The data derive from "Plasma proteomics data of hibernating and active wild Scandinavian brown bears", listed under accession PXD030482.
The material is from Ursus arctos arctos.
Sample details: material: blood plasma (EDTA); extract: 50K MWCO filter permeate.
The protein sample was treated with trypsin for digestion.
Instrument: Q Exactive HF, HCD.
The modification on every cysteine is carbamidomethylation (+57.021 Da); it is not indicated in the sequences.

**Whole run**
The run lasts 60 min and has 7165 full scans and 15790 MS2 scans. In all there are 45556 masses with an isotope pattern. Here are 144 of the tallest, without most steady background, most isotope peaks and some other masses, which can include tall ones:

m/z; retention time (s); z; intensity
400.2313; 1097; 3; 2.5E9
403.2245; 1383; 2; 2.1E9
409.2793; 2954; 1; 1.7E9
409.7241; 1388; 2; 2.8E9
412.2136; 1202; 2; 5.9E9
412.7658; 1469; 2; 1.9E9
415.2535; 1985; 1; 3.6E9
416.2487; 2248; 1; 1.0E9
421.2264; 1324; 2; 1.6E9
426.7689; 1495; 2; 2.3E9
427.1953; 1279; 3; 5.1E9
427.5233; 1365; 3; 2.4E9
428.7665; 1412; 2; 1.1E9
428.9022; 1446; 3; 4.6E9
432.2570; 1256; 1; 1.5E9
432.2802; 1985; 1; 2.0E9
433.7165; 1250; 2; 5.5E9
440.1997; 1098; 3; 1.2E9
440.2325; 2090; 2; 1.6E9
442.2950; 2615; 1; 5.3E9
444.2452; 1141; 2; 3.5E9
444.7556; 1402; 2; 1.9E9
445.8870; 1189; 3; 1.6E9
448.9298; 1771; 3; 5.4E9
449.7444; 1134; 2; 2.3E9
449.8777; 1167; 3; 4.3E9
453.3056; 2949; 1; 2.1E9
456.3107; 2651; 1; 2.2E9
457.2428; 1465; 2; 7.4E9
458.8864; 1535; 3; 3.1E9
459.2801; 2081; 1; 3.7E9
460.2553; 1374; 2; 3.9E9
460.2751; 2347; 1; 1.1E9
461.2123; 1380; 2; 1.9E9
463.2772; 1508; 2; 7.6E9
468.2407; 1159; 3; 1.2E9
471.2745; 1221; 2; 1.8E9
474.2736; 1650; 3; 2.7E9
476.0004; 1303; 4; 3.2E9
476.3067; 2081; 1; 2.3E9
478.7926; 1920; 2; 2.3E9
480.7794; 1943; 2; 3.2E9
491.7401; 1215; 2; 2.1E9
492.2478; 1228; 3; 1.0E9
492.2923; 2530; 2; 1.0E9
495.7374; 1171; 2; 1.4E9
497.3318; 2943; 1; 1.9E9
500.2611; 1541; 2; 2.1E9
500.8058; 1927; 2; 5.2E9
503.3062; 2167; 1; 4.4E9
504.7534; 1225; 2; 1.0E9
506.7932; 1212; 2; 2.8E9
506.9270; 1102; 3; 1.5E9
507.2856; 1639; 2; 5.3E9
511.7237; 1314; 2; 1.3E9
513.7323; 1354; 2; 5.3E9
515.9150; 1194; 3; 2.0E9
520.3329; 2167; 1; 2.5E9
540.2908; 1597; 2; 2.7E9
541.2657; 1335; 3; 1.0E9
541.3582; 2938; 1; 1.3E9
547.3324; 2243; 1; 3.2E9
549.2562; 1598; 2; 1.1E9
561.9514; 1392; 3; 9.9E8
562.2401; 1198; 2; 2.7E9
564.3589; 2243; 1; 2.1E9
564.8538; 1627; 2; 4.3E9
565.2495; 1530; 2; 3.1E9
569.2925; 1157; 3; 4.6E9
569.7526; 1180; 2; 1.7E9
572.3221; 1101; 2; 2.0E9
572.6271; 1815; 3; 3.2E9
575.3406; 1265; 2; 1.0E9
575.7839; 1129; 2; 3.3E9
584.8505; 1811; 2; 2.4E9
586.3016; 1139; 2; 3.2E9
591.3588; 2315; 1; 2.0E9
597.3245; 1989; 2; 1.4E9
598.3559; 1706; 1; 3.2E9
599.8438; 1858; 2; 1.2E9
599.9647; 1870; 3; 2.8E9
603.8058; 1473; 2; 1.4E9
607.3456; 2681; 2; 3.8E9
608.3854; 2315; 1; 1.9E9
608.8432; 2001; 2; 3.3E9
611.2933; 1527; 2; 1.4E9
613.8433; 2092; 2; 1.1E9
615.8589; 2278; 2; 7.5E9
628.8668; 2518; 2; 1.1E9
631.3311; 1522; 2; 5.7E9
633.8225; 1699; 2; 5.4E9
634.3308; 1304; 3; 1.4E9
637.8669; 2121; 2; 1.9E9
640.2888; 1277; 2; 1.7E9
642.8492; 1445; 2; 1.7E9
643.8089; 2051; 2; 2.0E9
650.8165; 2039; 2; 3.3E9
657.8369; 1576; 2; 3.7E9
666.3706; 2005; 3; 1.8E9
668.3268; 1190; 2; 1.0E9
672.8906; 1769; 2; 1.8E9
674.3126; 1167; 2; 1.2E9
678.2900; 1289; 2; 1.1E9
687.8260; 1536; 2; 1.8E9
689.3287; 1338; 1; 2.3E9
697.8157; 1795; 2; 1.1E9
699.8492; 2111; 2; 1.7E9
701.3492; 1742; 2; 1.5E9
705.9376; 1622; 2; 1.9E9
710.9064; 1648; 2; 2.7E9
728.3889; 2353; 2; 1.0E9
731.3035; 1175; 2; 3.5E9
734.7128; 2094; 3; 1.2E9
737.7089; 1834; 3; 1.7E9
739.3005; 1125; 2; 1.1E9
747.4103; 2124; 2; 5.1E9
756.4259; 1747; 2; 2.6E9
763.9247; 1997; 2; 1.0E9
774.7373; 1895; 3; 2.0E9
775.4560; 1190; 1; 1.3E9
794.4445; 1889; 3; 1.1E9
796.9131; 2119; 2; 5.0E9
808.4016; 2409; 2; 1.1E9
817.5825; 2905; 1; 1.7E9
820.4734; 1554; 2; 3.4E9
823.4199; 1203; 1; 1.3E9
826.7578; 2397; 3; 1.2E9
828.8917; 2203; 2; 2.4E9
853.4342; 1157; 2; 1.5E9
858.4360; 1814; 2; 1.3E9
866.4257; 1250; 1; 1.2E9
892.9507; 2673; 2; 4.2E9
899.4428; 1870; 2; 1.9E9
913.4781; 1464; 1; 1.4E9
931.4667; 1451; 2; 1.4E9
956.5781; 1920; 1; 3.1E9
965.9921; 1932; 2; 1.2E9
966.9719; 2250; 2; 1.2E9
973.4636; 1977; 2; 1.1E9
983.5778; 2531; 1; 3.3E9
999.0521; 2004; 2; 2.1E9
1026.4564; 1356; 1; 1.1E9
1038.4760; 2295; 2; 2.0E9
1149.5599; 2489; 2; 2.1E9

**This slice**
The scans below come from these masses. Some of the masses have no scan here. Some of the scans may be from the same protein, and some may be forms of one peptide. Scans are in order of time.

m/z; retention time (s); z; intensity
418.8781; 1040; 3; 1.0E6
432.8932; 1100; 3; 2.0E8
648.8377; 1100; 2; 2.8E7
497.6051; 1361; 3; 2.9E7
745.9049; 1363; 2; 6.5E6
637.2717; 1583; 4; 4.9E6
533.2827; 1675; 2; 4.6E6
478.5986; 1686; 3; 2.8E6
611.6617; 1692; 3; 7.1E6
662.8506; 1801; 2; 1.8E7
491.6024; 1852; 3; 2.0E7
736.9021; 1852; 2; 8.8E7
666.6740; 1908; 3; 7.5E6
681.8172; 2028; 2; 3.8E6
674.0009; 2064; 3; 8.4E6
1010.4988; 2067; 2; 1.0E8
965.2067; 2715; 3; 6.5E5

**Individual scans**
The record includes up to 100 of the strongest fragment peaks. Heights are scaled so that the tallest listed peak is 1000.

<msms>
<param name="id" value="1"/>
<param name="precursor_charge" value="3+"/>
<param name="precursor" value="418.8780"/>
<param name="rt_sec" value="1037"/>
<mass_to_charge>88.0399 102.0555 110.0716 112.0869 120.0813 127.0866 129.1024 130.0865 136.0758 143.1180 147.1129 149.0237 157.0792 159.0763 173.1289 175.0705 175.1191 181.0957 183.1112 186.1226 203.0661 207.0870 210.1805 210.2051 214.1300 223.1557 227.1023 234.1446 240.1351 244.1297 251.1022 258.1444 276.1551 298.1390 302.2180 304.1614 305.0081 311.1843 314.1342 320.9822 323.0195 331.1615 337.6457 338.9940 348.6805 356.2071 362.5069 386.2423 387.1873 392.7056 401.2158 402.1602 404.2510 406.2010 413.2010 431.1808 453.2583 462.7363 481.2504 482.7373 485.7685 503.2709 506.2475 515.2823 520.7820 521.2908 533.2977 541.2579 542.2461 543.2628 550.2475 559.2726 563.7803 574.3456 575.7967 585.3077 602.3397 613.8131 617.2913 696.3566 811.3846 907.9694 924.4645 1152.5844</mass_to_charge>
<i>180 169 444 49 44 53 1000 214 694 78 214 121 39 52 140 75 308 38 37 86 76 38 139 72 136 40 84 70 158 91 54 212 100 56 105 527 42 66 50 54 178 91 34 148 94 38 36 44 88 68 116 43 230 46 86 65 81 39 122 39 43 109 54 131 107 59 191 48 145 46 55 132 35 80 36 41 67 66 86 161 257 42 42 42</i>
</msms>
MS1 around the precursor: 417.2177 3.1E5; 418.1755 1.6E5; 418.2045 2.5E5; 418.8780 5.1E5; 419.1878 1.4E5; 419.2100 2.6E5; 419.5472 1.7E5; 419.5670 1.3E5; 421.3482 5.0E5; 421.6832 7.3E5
Marked peaks:
147.1129	y1 +K
276.1551	y2 +E
404.2510	y3 +K
533.2977	y4 +E
696.3566	y5 +Y
348.6805	y5 2+
811.3846	y6 +D
406.2010	y6 2+
924.4645	y7 +L
462.7363	y7 2+
506.2475	y8 2+ +S
244.1297	b2 +KD
331.1615	b3 +S
559.2726	b5 +LD
129.1024	y1-H2O
130.0865	y1-NH3
258.1444	y2-H2O
386.2423	y3-H2O
515.2823	y4-H2O
227.1023	b2-NH3
314.1342	b3-NH3
157.0792	b3-H2O 2+
541.2579	b5-H2O
542.2461	b5-NH3
413.2010	precursor-NH3 3+
387.1873	internal-EKE
431.1808	internal-DSLD
550.2475	internal-YEKE
88.0399	D immonium
102.0555	E immonium
136.0758	Y immonium
Peptide matches:
1. KDSLDYEKEK | 0.99

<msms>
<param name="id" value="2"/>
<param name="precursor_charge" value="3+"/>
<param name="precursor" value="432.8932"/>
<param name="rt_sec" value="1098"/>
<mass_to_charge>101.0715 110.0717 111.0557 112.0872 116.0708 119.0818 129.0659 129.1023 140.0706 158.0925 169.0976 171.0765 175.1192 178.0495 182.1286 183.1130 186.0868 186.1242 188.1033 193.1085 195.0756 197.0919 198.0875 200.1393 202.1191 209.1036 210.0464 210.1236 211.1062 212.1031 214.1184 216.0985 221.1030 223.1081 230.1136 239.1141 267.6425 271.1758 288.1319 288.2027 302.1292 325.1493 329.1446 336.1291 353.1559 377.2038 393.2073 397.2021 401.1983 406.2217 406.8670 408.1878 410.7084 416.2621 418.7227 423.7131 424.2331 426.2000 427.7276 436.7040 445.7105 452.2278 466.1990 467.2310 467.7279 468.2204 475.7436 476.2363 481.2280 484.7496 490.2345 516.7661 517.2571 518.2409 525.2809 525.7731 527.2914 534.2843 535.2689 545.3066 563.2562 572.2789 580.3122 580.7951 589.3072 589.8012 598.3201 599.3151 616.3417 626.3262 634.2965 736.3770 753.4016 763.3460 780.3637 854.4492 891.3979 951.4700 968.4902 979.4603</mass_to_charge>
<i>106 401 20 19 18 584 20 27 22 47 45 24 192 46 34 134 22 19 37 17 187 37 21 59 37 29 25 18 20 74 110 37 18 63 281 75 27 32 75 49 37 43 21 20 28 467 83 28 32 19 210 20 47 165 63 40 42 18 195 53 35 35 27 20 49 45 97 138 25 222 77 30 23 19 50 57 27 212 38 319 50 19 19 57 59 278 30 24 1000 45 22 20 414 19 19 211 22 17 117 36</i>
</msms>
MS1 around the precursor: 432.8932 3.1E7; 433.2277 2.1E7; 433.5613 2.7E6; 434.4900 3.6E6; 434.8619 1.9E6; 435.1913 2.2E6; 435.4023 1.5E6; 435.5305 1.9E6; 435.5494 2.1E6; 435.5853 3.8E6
Marked peaks:
175.1192	y1 +R
288.2027	y2 +L
416.2621	y3 +Q
545.3066	y4 +E
616.3417	y5 +A
753.4016	y6 +H
377.2038	y6 2+
854.4492	y7 +T
427.7276	y7 2+
968.4902	y8 +N
484.7496	y8 2+
534.2843	y9 2+ +V
230.1136	b2 +TQ
158.0925	y1-NH3
271.1758	y2-NH3
527.2914	y4-H2O
599.3151	y5-NH3
736.3770	y6-NH3
418.7227	y7-H2O 2+
951.4700	y8-NH3
475.7436	y8-H2O 2+
476.2363	y8-NH3 2+
525.2809	y9-H2O 2+
525.7731	y9-NH3 2+
589.3072	y10-H2O 2+
589.8012	y10-NH3 2+
212.1031	b2-H2O
426.2000	b4-NH3
202.1191	a2
186.1242	internal-VN-CO
188.1033	internal-NT-CO
198.0875	internal-NT-H2O
209.1036	internal-HA
214.1184	internal-VN
216.0985	internal-NT
221.1030	internal-TH-H2O
239.1141	internal-TH
329.1446	internal-AEQ
353.1559	internal-NTH
452.2278	internal-VNTH
101.0715	Q immonium
110.0717	H immonium
112.0872	R-NH3 immonium
Peptide matches:
1. TQVNTHAEQLR | 0.99

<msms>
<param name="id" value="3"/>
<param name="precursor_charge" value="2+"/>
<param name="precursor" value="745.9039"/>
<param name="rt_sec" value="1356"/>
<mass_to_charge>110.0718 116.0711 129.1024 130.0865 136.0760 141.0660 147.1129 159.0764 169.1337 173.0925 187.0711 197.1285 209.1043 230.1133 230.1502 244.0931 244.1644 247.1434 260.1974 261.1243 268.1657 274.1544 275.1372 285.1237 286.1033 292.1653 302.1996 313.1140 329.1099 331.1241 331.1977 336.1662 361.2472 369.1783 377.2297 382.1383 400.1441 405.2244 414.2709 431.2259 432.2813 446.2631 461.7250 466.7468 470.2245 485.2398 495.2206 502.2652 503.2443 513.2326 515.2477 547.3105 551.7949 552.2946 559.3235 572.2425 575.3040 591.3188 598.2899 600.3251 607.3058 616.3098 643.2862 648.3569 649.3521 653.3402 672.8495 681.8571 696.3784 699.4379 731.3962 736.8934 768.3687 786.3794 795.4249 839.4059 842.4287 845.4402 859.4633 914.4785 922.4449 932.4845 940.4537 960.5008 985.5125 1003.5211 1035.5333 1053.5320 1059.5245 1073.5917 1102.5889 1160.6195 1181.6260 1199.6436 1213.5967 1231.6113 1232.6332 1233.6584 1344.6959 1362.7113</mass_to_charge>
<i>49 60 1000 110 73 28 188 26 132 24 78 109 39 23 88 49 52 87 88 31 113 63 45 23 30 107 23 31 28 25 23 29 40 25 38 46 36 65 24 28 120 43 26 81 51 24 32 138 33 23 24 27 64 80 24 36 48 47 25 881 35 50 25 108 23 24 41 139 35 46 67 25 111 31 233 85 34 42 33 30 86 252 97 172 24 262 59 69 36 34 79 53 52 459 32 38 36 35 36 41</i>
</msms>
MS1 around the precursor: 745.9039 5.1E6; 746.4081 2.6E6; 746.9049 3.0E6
Marked peaks:
147.1129	y1 +K
260.1974	y2 +L
361.2472	y3 +T
432.2813	y4 +A
547.3105	y5 +D
648.3569	y6 +T
795.4249	y7 +F
932.4845	y8 +H
466.7468	y8 2+
1003.5211	y9 +A
502.2652	y9 2+
1102.5889	y10 +V
551.7949	y10 2+
1199.6436	y11 +P
600.3251	y11 2+
1362.7113	y12 +Y
681.8571	y12 2+
292.1653	b2 +KY
559.3235	b5 +PVA
696.3784	b6 +H
1059.5245	b9 +FTD
1231.6113	b11 +AT
616.3098	b11 2+
1344.6959	b12 +L
672.8495	b12 2+
129.1024	y1-H2O
130.0865	y1-NH3
414.2709	y4-H2O
914.4785	y8-H2O
985.5125	y9-H2O
1181.6260	y11-H2O
591.3188	y11-H2O 2+
274.1544	b2-H2O
275.1372	b2-NH3
1213.5967	b11-H2O
607.3058	b11-H2O 2+
736.8934	precursor-H2O 2+
159.0764	internal-DA-CO
169.1337	internal-PV-CO
173.0925	internal-AT
187.0711	internal-DA
197.1285	internal-PV
209.1043	internal-AH
261.1243	internal-YP
268.1657	internal-PVA
405.2244	internal-PVAH
431.2259	internal-YPVA
552.2946	internal-PVAHF
653.3402	internal-PVAHFT
110.0718	H immonium
136.0760	Y immonium
Peptide matches:
1. KYPVAHFTDATLK | 0.99

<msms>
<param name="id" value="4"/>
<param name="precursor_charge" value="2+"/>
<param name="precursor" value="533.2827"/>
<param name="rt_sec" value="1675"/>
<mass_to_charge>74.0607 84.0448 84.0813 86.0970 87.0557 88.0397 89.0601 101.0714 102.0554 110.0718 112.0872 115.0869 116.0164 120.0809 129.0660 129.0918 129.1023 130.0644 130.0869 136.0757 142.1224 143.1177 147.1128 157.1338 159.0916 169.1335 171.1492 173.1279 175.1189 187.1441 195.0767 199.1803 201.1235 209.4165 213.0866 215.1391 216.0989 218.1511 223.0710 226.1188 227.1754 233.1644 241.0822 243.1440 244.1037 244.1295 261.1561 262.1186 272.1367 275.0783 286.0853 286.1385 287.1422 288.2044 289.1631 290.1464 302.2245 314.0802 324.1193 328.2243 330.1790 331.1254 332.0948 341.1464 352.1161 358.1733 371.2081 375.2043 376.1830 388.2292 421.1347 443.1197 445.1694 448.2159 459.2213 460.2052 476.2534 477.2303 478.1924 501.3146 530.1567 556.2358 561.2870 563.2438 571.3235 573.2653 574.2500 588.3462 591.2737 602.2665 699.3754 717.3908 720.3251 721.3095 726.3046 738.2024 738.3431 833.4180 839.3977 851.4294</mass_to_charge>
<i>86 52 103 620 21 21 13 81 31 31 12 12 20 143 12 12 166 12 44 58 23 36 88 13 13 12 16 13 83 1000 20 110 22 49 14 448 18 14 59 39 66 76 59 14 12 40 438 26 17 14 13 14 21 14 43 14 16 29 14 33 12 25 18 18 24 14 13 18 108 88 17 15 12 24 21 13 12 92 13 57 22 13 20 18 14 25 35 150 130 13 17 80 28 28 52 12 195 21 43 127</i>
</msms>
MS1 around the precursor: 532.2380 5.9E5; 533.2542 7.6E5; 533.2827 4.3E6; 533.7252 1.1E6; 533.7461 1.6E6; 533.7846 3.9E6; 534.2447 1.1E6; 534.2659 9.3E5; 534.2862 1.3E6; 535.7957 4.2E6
Marked peaks:
147.1128	y1 +K
376.1830	y3 +NS[Formyl]
477.2303	y4 +T
591.2737	y5 +N
738.3431	y6 +F
851.4294	y7 +I
215.1391	b2 +TL
328.2243	b3 +I
129.1023	y1-H2O
130.0869	y1-NH3
244.1295	y2-H2O
358.1733	y3-H2O
459.2213	y4-H2O
460.2052	y4-NH3
573.2653	y5-H2O
574.2500	y5-NH3
720.3251	y6-H2O
721.3095	y6-NH3
833.4180	y7-H2O
571.3235	b5-H2O
74.0607	a1
187.1441	a2
199.1803	internal-LI-CO
216.0989	internal-NT
227.1754	internal-LI
262.1186	internal-FN
331.1254	internal-TNS[Formyl]
375.2043	internal-IFN
445.1694	internal-NTNS[Formyl]
476.2534	internal-IFNT
84.0813	K-NH3 immonium
86.0970	L/I immonium
87.0557	N immonium
120.0809	F immonium
Peptide matches:
1. TLIFNTNS[Formyl]K | 0.90

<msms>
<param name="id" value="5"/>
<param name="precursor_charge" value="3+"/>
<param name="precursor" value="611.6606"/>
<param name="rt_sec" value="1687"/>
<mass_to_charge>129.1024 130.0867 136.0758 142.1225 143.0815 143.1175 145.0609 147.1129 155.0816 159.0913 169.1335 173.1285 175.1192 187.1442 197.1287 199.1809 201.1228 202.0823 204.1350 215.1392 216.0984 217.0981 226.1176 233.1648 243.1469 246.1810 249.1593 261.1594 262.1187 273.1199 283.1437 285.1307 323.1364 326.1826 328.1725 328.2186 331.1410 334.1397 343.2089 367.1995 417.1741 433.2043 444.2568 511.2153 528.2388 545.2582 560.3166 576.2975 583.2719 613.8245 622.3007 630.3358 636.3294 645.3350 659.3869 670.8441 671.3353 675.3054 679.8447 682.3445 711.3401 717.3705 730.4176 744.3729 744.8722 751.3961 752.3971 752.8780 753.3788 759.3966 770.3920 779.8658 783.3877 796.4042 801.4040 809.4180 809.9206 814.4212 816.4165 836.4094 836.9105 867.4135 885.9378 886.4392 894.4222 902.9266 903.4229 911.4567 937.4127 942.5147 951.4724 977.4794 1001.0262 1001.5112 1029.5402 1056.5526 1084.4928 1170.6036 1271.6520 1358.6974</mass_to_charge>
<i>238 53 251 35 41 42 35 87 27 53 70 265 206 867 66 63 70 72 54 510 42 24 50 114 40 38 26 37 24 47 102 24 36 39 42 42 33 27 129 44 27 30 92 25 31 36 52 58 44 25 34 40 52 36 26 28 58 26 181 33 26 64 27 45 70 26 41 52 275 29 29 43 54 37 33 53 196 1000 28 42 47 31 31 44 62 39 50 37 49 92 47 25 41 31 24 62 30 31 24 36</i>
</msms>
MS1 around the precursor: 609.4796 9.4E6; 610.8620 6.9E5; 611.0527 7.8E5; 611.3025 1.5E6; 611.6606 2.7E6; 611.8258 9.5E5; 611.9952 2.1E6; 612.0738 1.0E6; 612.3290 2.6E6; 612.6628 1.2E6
Marked peaks:
175.1192	y1 +R
343.2089	y3 +PA
444.2568	y4 +T
630.3358	y5 +W
717.3705	y6 +S
814.4212	y7 +P
942.5147	y8 +K
1029.5402	y9 +S
679.8447	y12 2+ +NTN
753.3788	y13 2+ +F
809.9206	y14 2+ +I
215.1392	b2 +TL
326.1826	y3-NH3
796.4042	y7-H2O
670.8441	y12-H2O 2+
671.3353	y12-NH3 2+
744.3729	y13-H2O 2+
744.8722	y13-NH3 2+
801.4040	y14-NH3 2+
197.1287	b2-H2O
187.1442	a2
202.0823	internal-NS
216.0984	internal-NT
233.1648	internal-IF-CO
261.1594	internal-IF
262.1187	internal-FN
417.1741	internal-NTNS
159.0913	W immonium
Peptide matches:
1. TLIFNTNSKPSWTPAR | 0.99

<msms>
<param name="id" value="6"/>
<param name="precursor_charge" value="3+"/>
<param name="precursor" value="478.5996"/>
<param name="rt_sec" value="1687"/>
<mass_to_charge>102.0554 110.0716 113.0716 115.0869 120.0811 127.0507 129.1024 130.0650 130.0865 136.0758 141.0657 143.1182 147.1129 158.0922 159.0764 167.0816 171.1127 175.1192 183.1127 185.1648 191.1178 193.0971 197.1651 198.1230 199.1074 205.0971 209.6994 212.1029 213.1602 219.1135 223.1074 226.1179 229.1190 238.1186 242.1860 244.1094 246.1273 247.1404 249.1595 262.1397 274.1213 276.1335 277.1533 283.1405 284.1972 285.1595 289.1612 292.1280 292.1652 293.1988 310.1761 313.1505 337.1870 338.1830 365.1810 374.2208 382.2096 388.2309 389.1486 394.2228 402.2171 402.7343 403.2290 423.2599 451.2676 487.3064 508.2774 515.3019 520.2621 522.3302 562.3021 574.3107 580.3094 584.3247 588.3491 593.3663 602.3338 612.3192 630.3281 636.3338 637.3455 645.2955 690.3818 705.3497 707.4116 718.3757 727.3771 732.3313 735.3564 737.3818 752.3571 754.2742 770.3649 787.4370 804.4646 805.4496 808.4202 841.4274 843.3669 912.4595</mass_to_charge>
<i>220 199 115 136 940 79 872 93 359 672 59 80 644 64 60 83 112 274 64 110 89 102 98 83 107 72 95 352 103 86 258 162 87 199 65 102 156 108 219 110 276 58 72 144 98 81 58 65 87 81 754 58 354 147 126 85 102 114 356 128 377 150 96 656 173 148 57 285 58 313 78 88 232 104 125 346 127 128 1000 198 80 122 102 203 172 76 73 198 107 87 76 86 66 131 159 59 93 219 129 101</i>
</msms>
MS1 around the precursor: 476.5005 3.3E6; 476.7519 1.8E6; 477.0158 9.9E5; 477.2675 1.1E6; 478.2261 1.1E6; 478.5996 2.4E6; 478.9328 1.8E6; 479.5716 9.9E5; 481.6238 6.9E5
Marked peaks:
147.1129	y1 +K
310.1761	y2 +Y
423.2599	y3 +L
522.3302	y4 +V
593.3663	y5 +A
707.4116	y6 +N
804.4646	y7 +P
402.7343	y7 2+
242.1860	b2 +KI
402.2171	b3 +C
515.3019	b4 +L
630.3281	b5 +D
727.3771	b6 +P
841.4274	b7 +N
912.4595	b8 +A
129.1024	y1-H2O
130.0865	y1-NH3
292.1652	y2-H2O
690.3818	y6-NH3
787.4370	y7-NH3
394.2228	y7-NH3 2+
508.2774	y9-NH3 2+
193.0971	b3-NH3 2+
612.3192	b5-H2O
374.2208	a3
487.3064	a4
602.3338	a5
283.1405	internal-PNA
284.1972	internal-AVL
382.2096	internal-PNAV
389.1486	internal-CLD
136.0758	Y immonium
Peptide matches:
1. KICLDPNAVLYK | 0.99

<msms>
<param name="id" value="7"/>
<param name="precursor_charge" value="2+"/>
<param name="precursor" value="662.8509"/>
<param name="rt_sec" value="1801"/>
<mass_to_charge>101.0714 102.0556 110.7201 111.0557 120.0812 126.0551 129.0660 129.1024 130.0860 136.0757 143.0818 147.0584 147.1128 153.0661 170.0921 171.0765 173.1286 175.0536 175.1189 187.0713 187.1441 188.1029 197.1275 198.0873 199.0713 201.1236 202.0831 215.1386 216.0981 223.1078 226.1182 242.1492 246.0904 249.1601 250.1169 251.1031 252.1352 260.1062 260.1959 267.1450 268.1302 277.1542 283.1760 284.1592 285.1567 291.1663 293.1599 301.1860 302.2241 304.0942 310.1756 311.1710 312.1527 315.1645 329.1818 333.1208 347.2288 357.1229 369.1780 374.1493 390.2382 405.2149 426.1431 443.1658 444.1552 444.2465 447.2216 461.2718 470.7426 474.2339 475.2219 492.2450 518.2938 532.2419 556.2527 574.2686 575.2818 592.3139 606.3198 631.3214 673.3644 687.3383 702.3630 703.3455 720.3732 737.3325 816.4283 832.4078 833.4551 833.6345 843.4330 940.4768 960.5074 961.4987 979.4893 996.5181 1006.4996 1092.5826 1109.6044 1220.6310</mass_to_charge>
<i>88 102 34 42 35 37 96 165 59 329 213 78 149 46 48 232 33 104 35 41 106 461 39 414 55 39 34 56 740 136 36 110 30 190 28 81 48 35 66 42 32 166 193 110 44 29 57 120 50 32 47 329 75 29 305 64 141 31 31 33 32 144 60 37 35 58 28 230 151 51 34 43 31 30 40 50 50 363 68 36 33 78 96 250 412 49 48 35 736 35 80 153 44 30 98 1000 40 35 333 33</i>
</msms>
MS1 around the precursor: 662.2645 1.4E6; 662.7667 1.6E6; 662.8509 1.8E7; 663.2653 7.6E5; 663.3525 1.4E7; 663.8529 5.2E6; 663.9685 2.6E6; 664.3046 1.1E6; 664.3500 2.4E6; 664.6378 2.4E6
Marked peaks:
147.1128	y1 +K
260.1959	y2 +L
347.2288	y3 +S
461.2718	y4 +N
592.3139	y5 +M
720.3732	y6 +Q
833.4551	y7 +L
996.5181	y8 +Y
1109.6044	y9 +L
216.0981	b2 +NT
329.1818	b3 +L
492.2450	b4 +Y
129.1024	y1-H2O
130.0860	y1-NH3
444.2465	y4-NH3
575.2818	y5-NH3
702.3630	y6-H2O
703.3455	y6-NH3
816.4283	y7-NH3
979.4893	y8-NH3
1092.5826	y9-NH3
198.0873	b2-H2O
199.0713	b2-NH3
311.1710	b3-H2O
312.1527	b3-NH3
474.2339	b4-H2O
475.2219	b4-NH3
188.1029	a2
301.1860	a3
173.1286	internal-SL-CO
187.1441	internal-TL-CO
197.1275	internal-TL-H2O
201.1236	internal-SL
202.0831	internal-NS
215.1386	internal-TL
242.1492	internal-LQ
246.0904	internal-MN
249.1601	internal-LY-CO
260.1062	internal-QM
277.1542	internal-LY
315.1645	internal-NSL
333.1208	internal-MNS
374.1493	internal-QMN
390.2382	internal-LYL
405.2149	internal-YLQ
518.2938	internal-LYLQ
101.0714	Q immonium
136.0757	Y immonium
Peptide matches:
1. NTLYLQMNSLK | 0.99

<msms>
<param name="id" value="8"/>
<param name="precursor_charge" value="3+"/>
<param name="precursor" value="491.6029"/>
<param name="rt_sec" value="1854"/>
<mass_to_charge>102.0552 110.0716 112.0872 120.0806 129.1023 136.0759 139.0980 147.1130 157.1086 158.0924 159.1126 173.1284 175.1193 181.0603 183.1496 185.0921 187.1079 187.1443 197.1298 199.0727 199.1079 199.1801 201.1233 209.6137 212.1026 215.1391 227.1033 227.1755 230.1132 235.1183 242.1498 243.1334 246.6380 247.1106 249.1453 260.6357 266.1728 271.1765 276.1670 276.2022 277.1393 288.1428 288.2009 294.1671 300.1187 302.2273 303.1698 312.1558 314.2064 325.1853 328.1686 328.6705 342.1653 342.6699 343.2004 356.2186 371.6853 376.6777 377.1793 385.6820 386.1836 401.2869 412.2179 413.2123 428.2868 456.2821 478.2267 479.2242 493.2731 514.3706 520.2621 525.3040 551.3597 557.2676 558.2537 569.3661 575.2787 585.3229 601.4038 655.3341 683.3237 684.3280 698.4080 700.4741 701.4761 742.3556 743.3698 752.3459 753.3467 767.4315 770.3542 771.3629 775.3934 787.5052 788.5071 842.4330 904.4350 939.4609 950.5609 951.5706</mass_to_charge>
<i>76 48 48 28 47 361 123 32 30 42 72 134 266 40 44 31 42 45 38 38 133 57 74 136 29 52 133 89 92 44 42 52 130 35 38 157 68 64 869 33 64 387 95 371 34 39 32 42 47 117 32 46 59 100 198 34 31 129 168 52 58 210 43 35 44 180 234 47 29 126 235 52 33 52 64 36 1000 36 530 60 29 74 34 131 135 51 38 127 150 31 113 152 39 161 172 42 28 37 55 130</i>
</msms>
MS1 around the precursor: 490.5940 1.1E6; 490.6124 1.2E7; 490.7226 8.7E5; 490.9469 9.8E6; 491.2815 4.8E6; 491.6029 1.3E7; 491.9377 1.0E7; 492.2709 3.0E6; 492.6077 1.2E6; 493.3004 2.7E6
Marked peaks:
175.1193	y1 +R
276.1670	y2 +T
478.2267	y4 +SD
575.2787	y5 +P
288.1428	y5 2+
775.3934	y7 +SL
904.4350	y8 +E
215.1391	b2 +IT
343.2004	b3 +Q
456.2821	b4 +L
569.3661	b5 +L
698.4080	b6 +E
157.1086	y1-H2O
158.0924	y1-NH3
557.2676	y5-H2O
558.2537	y5-NH3
197.1298	b2-H2O
325.1853	b3-H2O
551.3597	b5-H2O
767.4315	b7-H2O
187.1443	a2
428.2868	a4
300.1187	internal-PSD
356.2186	internal-LLE
102.0552	E immonium
112.0872	R-NH3 immonium
Peptide matches:
1. ITQLLESLPSDTR | 0.99
Likely also present: RHPEYSVSLLLR (3+), giving y2 288.2009, b2 294.1671, y3 401.2869, y4 514.3706, b4 520.2621, y5 601.4038, b5 683.3237, y6 700.4741, b6 770.3542, y7 787.5052, y8 950.5609

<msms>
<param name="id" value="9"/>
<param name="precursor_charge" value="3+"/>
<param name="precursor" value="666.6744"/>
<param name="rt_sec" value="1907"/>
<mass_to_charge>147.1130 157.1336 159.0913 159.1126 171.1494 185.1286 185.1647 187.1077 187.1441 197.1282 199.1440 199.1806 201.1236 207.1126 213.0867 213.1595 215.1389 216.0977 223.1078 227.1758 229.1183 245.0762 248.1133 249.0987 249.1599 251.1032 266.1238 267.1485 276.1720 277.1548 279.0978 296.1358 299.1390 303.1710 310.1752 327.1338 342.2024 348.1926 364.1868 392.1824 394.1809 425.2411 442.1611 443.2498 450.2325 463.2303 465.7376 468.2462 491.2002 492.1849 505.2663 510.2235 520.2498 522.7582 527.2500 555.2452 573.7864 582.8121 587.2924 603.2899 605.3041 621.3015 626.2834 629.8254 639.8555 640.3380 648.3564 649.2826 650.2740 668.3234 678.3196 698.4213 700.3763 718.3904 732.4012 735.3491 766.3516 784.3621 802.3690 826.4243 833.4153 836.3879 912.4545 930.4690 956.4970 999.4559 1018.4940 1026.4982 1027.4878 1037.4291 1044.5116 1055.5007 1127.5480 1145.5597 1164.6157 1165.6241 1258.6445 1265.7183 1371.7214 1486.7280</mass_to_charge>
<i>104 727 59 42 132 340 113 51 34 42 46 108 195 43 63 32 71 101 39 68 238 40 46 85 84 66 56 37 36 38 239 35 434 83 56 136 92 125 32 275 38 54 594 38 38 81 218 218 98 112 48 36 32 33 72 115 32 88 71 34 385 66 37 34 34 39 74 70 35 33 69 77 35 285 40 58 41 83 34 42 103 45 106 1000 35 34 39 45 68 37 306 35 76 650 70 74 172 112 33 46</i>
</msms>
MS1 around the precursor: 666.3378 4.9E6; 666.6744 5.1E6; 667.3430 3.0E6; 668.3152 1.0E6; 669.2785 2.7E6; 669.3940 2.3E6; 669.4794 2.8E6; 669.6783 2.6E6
Marked peaks:
147.1130	y1 +K
310.1752	y2 +Y
468.2462	y4 +GT
605.3041	y5 +H
718.3904	y6 +I
833.4153	y7 +D
930.4690	y8 +P
465.7376	y8 2+
1044.5116	y9 +N
522.7582	y9 2+
1145.5597	y10 +T
1258.6445	y11 +I
629.8254	y11 2+
1371.7214	y12 +L
185.1286	b2 +AL
348.1926	b3 +Y
626.2834	b5 +YD
450.2325	y4-H2O
587.2924	y5-H2O
700.3763	y6-H2O
912.4545	y8-H2O
1026.4982	y9-H2O
1027.4878	y9-NH3
1127.5480	y10-H2O
157.1336	a2
187.1441	internal-IT-CO
197.1282	internal-IT-H2O
199.1806	internal-LI-CO
201.1236	internal-DL-CO
213.0867	internal-PD
215.1389	internal-IT
216.0977	internal-TN
227.1758	internal-LI
229.1183	internal-DL
249.1599	internal-LY-CO
251.1032	internal-YD-CO
277.1548	internal-LY
279.0978	internal-YD
296.1358	internal-HGT
299.1390	internal-YY-CO
327.1338	internal-YY
342.2024	internal-DLI
392.1824	internal-YDL
442.1611	internal-YYD
443.2498	internal-DLIT
463.2303	internal-PDIH
505.2663	internal-YDLI
520.2498	internal-PDIHG
555.2452	internal-LYYD
621.3015	internal-PDIHGT
Peptide matches:
1. ALYYDLITNPDIHGTYK selected as M+1 | 0.99

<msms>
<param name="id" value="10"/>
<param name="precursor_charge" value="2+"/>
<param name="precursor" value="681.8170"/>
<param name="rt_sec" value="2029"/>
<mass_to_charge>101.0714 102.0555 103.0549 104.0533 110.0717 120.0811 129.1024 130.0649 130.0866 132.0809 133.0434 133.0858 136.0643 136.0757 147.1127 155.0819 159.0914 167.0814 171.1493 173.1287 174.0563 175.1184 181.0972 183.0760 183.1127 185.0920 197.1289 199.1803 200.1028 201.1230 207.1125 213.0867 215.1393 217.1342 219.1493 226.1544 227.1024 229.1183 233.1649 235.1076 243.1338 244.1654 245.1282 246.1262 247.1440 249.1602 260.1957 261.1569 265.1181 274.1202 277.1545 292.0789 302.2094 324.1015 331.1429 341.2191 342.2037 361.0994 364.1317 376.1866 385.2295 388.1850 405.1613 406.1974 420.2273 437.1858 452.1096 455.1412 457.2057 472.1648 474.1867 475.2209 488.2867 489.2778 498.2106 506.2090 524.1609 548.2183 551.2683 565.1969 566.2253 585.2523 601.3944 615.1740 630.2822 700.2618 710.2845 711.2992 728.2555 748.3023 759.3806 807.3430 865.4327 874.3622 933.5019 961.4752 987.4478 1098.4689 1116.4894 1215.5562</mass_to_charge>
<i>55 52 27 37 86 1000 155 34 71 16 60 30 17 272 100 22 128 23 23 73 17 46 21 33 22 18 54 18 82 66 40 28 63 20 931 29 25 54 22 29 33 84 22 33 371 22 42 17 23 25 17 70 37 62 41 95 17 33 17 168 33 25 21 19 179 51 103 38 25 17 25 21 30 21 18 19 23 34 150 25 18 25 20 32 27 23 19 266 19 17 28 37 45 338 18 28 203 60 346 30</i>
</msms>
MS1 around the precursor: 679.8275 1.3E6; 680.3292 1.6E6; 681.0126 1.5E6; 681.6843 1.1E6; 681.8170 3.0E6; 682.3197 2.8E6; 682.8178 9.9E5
Marked peaks:
147.1127	y1 +K
260.1957	y2 +L
420.2273	y3 +C
551.2683	y4 +M
711.2992	y5 +C
874.3622	y6 +Y
987.4478	y7 +L
1116.4894	y8 +E
1215.5562	y9 +V
247.1440	b2 +FV
376.1866	b3 +E
129.1024	y1-H2O
130.0866	y1-NH3
1098.4689	y8-H2O
219.1493	a2
201.1230	internal-VE-CO
215.1393	internal-EL-CO
229.1183	internal-VE
243.1338	internal-EL
246.1262	internal-CL-CO
249.1602	internal-LY-CO
274.1202	internal-CL
277.1545	internal-LY
292.0789	internal-CM
324.1015	internal-YC
342.2037	internal-VEL
388.1850	internal-ELY-H2O
405.1613	internal-MCL
406.1974	internal-ELY
437.1858	internal-LYC
452.1096	internal-CMC
455.1412	internal-YCM
565.1969	internal-CMCL
566.2253	internal-ELYC
615.1740	internal-YCMC
102.0555	E immonium
104.0533	M immonium
120.0811	F immonium
133.0434	C(cam) immonium
136.0757	Y immonium
Peptide matches:
1. FVELYCMCLK | 0.99

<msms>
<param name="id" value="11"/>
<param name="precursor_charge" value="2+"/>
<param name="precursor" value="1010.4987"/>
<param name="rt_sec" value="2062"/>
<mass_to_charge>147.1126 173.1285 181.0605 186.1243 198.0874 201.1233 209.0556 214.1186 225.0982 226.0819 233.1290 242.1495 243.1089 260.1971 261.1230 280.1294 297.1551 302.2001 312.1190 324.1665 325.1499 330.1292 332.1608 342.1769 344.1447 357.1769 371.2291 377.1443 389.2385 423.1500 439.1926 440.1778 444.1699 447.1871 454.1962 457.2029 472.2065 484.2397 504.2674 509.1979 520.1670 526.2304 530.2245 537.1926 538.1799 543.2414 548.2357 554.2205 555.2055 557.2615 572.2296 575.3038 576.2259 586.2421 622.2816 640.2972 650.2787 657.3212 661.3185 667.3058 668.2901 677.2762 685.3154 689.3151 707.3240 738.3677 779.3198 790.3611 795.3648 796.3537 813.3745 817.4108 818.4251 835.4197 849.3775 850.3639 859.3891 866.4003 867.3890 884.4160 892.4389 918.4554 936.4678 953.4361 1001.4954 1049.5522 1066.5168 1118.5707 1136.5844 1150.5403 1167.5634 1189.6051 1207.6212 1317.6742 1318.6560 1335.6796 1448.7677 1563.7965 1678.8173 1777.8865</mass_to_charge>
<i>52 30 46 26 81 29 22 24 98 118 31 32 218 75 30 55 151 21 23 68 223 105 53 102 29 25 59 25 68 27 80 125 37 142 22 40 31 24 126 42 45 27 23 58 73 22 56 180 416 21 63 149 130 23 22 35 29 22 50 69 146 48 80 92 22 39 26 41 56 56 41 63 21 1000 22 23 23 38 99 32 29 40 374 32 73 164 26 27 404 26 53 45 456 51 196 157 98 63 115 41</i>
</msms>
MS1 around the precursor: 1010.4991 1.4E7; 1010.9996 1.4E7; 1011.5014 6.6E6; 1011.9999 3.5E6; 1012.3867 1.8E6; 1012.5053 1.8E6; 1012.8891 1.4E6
Marked peaks:
147.1126	y1 +K
260.1971	y2 +L
389.2385	y3 +E
504.2674	y4 +D
575.3038	y5 +A
738.3677	y6 +Y
835.4197	y7 +P
936.4678	y8 +T
1049.5522	y9 +L
1136.5844	y10 +S
1207.6212	y11 +A
1335.6796	y12 +Q
1448.7677	y13 +L
1563.7965	y14 +D
1678.8173	y15 +D
1777.8865	y16 +V
243.1089	b2 +QN
342.1769	b3 +V
457.2029	b4 +D
572.2296	b5 +D
685.3154	b6 +L
813.3745	b7 +Q
884.4160	b8 +A
371.2291	y3-H2O
817.4108	y7-H2O
918.4554	y8-H2O
1118.5707	y10-H2O
1189.6051	y11-H2O
1317.6742	y12-H2O
1318.6560	y12-NH3
225.0982	b2-H2O
226.0819	b2-NH3
324.1665	b3-H2O
325.1499	b3-NH3
439.1926	b4-H2O
440.1778	b4-NH3
554.2205	b5-H2O
555.2055	b5-NH3
667.3058	b6-H2O
668.2901	b6-NH3
795.3648	b7-H2O
796.3537	b7-NH3
866.4003	b8-H2O
867.3890	b8-NH3
953.4361	b9-H2O
1066.5168	b10-H2O
1167.5634	b11-H2O
657.3212	a6
1001.4954	precursor-H2O 2+
173.1285	internal-SL-CO
186.1243	internal-NV-CO
201.1233	internal-SL
214.1186	internal-NV
233.1290	internal-PY-CO
242.1495	internal-LQ
261.1230	internal-PY
330.1292	internal-VDD
332.1608	internal-PYA
344.1447	internal-DDL
357.1769	internal-DLQ
444.1699	internal-NVDD
447.1871	internal-PYAD
472.2065	internal-DDLQ
576.2259	internal-PYADE
689.3151	internal-PYADEL
Peptide matches:
1. QNVDDLQASLTPYADELK | 0.99

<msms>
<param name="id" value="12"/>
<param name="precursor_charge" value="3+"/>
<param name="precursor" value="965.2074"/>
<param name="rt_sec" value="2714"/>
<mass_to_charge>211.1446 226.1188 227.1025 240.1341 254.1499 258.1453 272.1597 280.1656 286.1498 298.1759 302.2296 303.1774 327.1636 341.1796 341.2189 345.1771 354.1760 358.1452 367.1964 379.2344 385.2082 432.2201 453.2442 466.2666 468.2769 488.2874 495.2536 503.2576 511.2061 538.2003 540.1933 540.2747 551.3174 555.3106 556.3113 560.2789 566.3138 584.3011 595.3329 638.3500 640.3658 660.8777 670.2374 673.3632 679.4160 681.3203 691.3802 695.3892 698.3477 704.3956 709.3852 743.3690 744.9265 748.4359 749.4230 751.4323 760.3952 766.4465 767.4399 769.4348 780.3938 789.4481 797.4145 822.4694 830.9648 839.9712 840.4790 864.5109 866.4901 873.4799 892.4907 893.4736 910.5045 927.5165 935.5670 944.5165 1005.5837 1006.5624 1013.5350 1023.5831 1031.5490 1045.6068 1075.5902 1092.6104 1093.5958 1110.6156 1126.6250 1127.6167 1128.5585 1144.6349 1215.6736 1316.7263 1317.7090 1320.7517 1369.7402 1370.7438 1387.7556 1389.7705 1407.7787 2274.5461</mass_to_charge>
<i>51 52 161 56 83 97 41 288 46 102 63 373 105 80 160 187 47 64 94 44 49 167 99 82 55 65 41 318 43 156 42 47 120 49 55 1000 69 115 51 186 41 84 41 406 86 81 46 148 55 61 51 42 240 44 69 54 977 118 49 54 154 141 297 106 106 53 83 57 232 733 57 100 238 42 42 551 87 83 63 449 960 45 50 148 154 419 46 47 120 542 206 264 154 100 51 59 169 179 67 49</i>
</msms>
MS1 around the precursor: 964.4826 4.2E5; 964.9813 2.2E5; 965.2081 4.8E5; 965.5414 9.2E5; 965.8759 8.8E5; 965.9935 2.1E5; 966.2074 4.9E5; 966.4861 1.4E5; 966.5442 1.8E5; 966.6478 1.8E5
Marked peaks:
303.1774	y2 +QR
432.2201	y3 +E
503.2576	y4 +A
560.2789	y5 +G
673.3632	y6 +L
760.3952	y7 +S
873.4799	y8 +L
944.5165	y9 +A
1031.5490	y10 +S
1144.6349	y11 +L
1215.6736	y12 +A
1316.7263	y13 +T
1387.7556	y14 +A
258.1453	b3 +SGL
345.1771	b4 +S
584.3011	b7 +PAA
698.3477	b8 +N
797.4145	b9 +V
910.5045	b10 +L
1023.5831	b11 +L
1110.6156	b12 +S
1320.7517	b14 +PL
1407.7787	b15 +S
286.1498	y2-NH3
743.3690	y7-NH3
1013.5350	y10-H2O
1126.6250	y11-H2O
1127.6167	y11-NH3
1369.7402	y14-H2O
240.1341	b3-H2O
327.1636	b4-H2O
495.2536	b6-H2O
681.3203	b8-NH3
780.3938	b9-NH3
893.4736	b10-NH3
1006.5624	b11-NH3
1092.6104	b12-H2O
1093.5958	b12-NH3
1389.7705	b15-H2O
556.3113	a7
211.1446	internal-PL
254.1499	internal-VAT-H2O
272.1597	internal-VAT
280.1656	internal-LSP-H2O
298.1759	internal-LSP
354.1760	internal-PAAN
385.2082	internal-SPLS
453.2442	internal-PAANV
1370.7438	y14-H2O isotope
Peptide matches:
1. SGLSPAANVLLSPLSVATALSALSLGAEQR | 0.99

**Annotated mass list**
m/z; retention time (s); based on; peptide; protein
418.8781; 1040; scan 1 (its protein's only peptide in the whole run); KDSLDYEKEK; Ceruloplasmin (A0A452U7W9) (rests on one peptide)
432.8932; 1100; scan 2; TQVNTHAEQLR; APOA1
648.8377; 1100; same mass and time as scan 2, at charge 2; TQVNTHAEQLR; APOA1
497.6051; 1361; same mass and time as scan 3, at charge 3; KYPVAHFTDATLK; SERPING1
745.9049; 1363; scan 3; KYPVAHFTDATLK; SERPING1
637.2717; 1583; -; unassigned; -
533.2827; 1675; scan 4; TLIFNTNS[Formyl]K; Ig-like domain-containing protein (A0A452R730)
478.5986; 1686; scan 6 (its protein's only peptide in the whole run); KICLDPNAVLYK; Chemokine interleukin-8-like domain-containing protein (A0A452QBK6) (rests on one peptide)
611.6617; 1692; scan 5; TLIFNTNSKPSWTPAR; Ig-like domain-containing protein (A0A452R730)
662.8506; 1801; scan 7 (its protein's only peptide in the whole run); NTLYLQMNSLK; Ig-like domain-containing protein (A0A452T3U3) (rests on one peptide)
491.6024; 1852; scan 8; ITQLLESLPSDTR; SERPING1
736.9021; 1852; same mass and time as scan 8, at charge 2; ITQLLESLPSDTR; SERPING1
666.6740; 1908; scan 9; ALYYDLITNPDIHGTYK selected as M+1; SERPINF1
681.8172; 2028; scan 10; FVELYCMCLK; PPBP
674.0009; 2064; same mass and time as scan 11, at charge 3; QNVDDLQASLTPYADELK; APOA1
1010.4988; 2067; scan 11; QNVDDLQASLTPYADELK; APOA1
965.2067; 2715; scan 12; SGLSPAANVLLSPLSVATALSALSLGAEQR; SERPINF1

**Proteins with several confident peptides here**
- Scans 2 and 11: 2 peptides of Apolipoprotein A-I (APOA1, A0A452T8S8, Ursus maritimus). These scans cover residues 177-187 and 203-220 of its 272 residues.
- Scans 3 and 8: 2 peptides of Serpin family G member 1 (SERPING1, A0A452R6N4, Ursus americanus). These scans cover residues 275-287 and 341-353 of its 512 residues.
- Scans 4 and 5: 2 peptides of Ig-like domain-containing protein (A0A452R730, Ursus americanus). These scans cover residues 48-63 of its 104 residues.
- Scans 9 and 12: 2 peptides of Serpin family F member 1 (SERPINF1, A0A452RL00, Ursus americanus). These scans cover residues 70-99 and 107-123 of its 418 residues.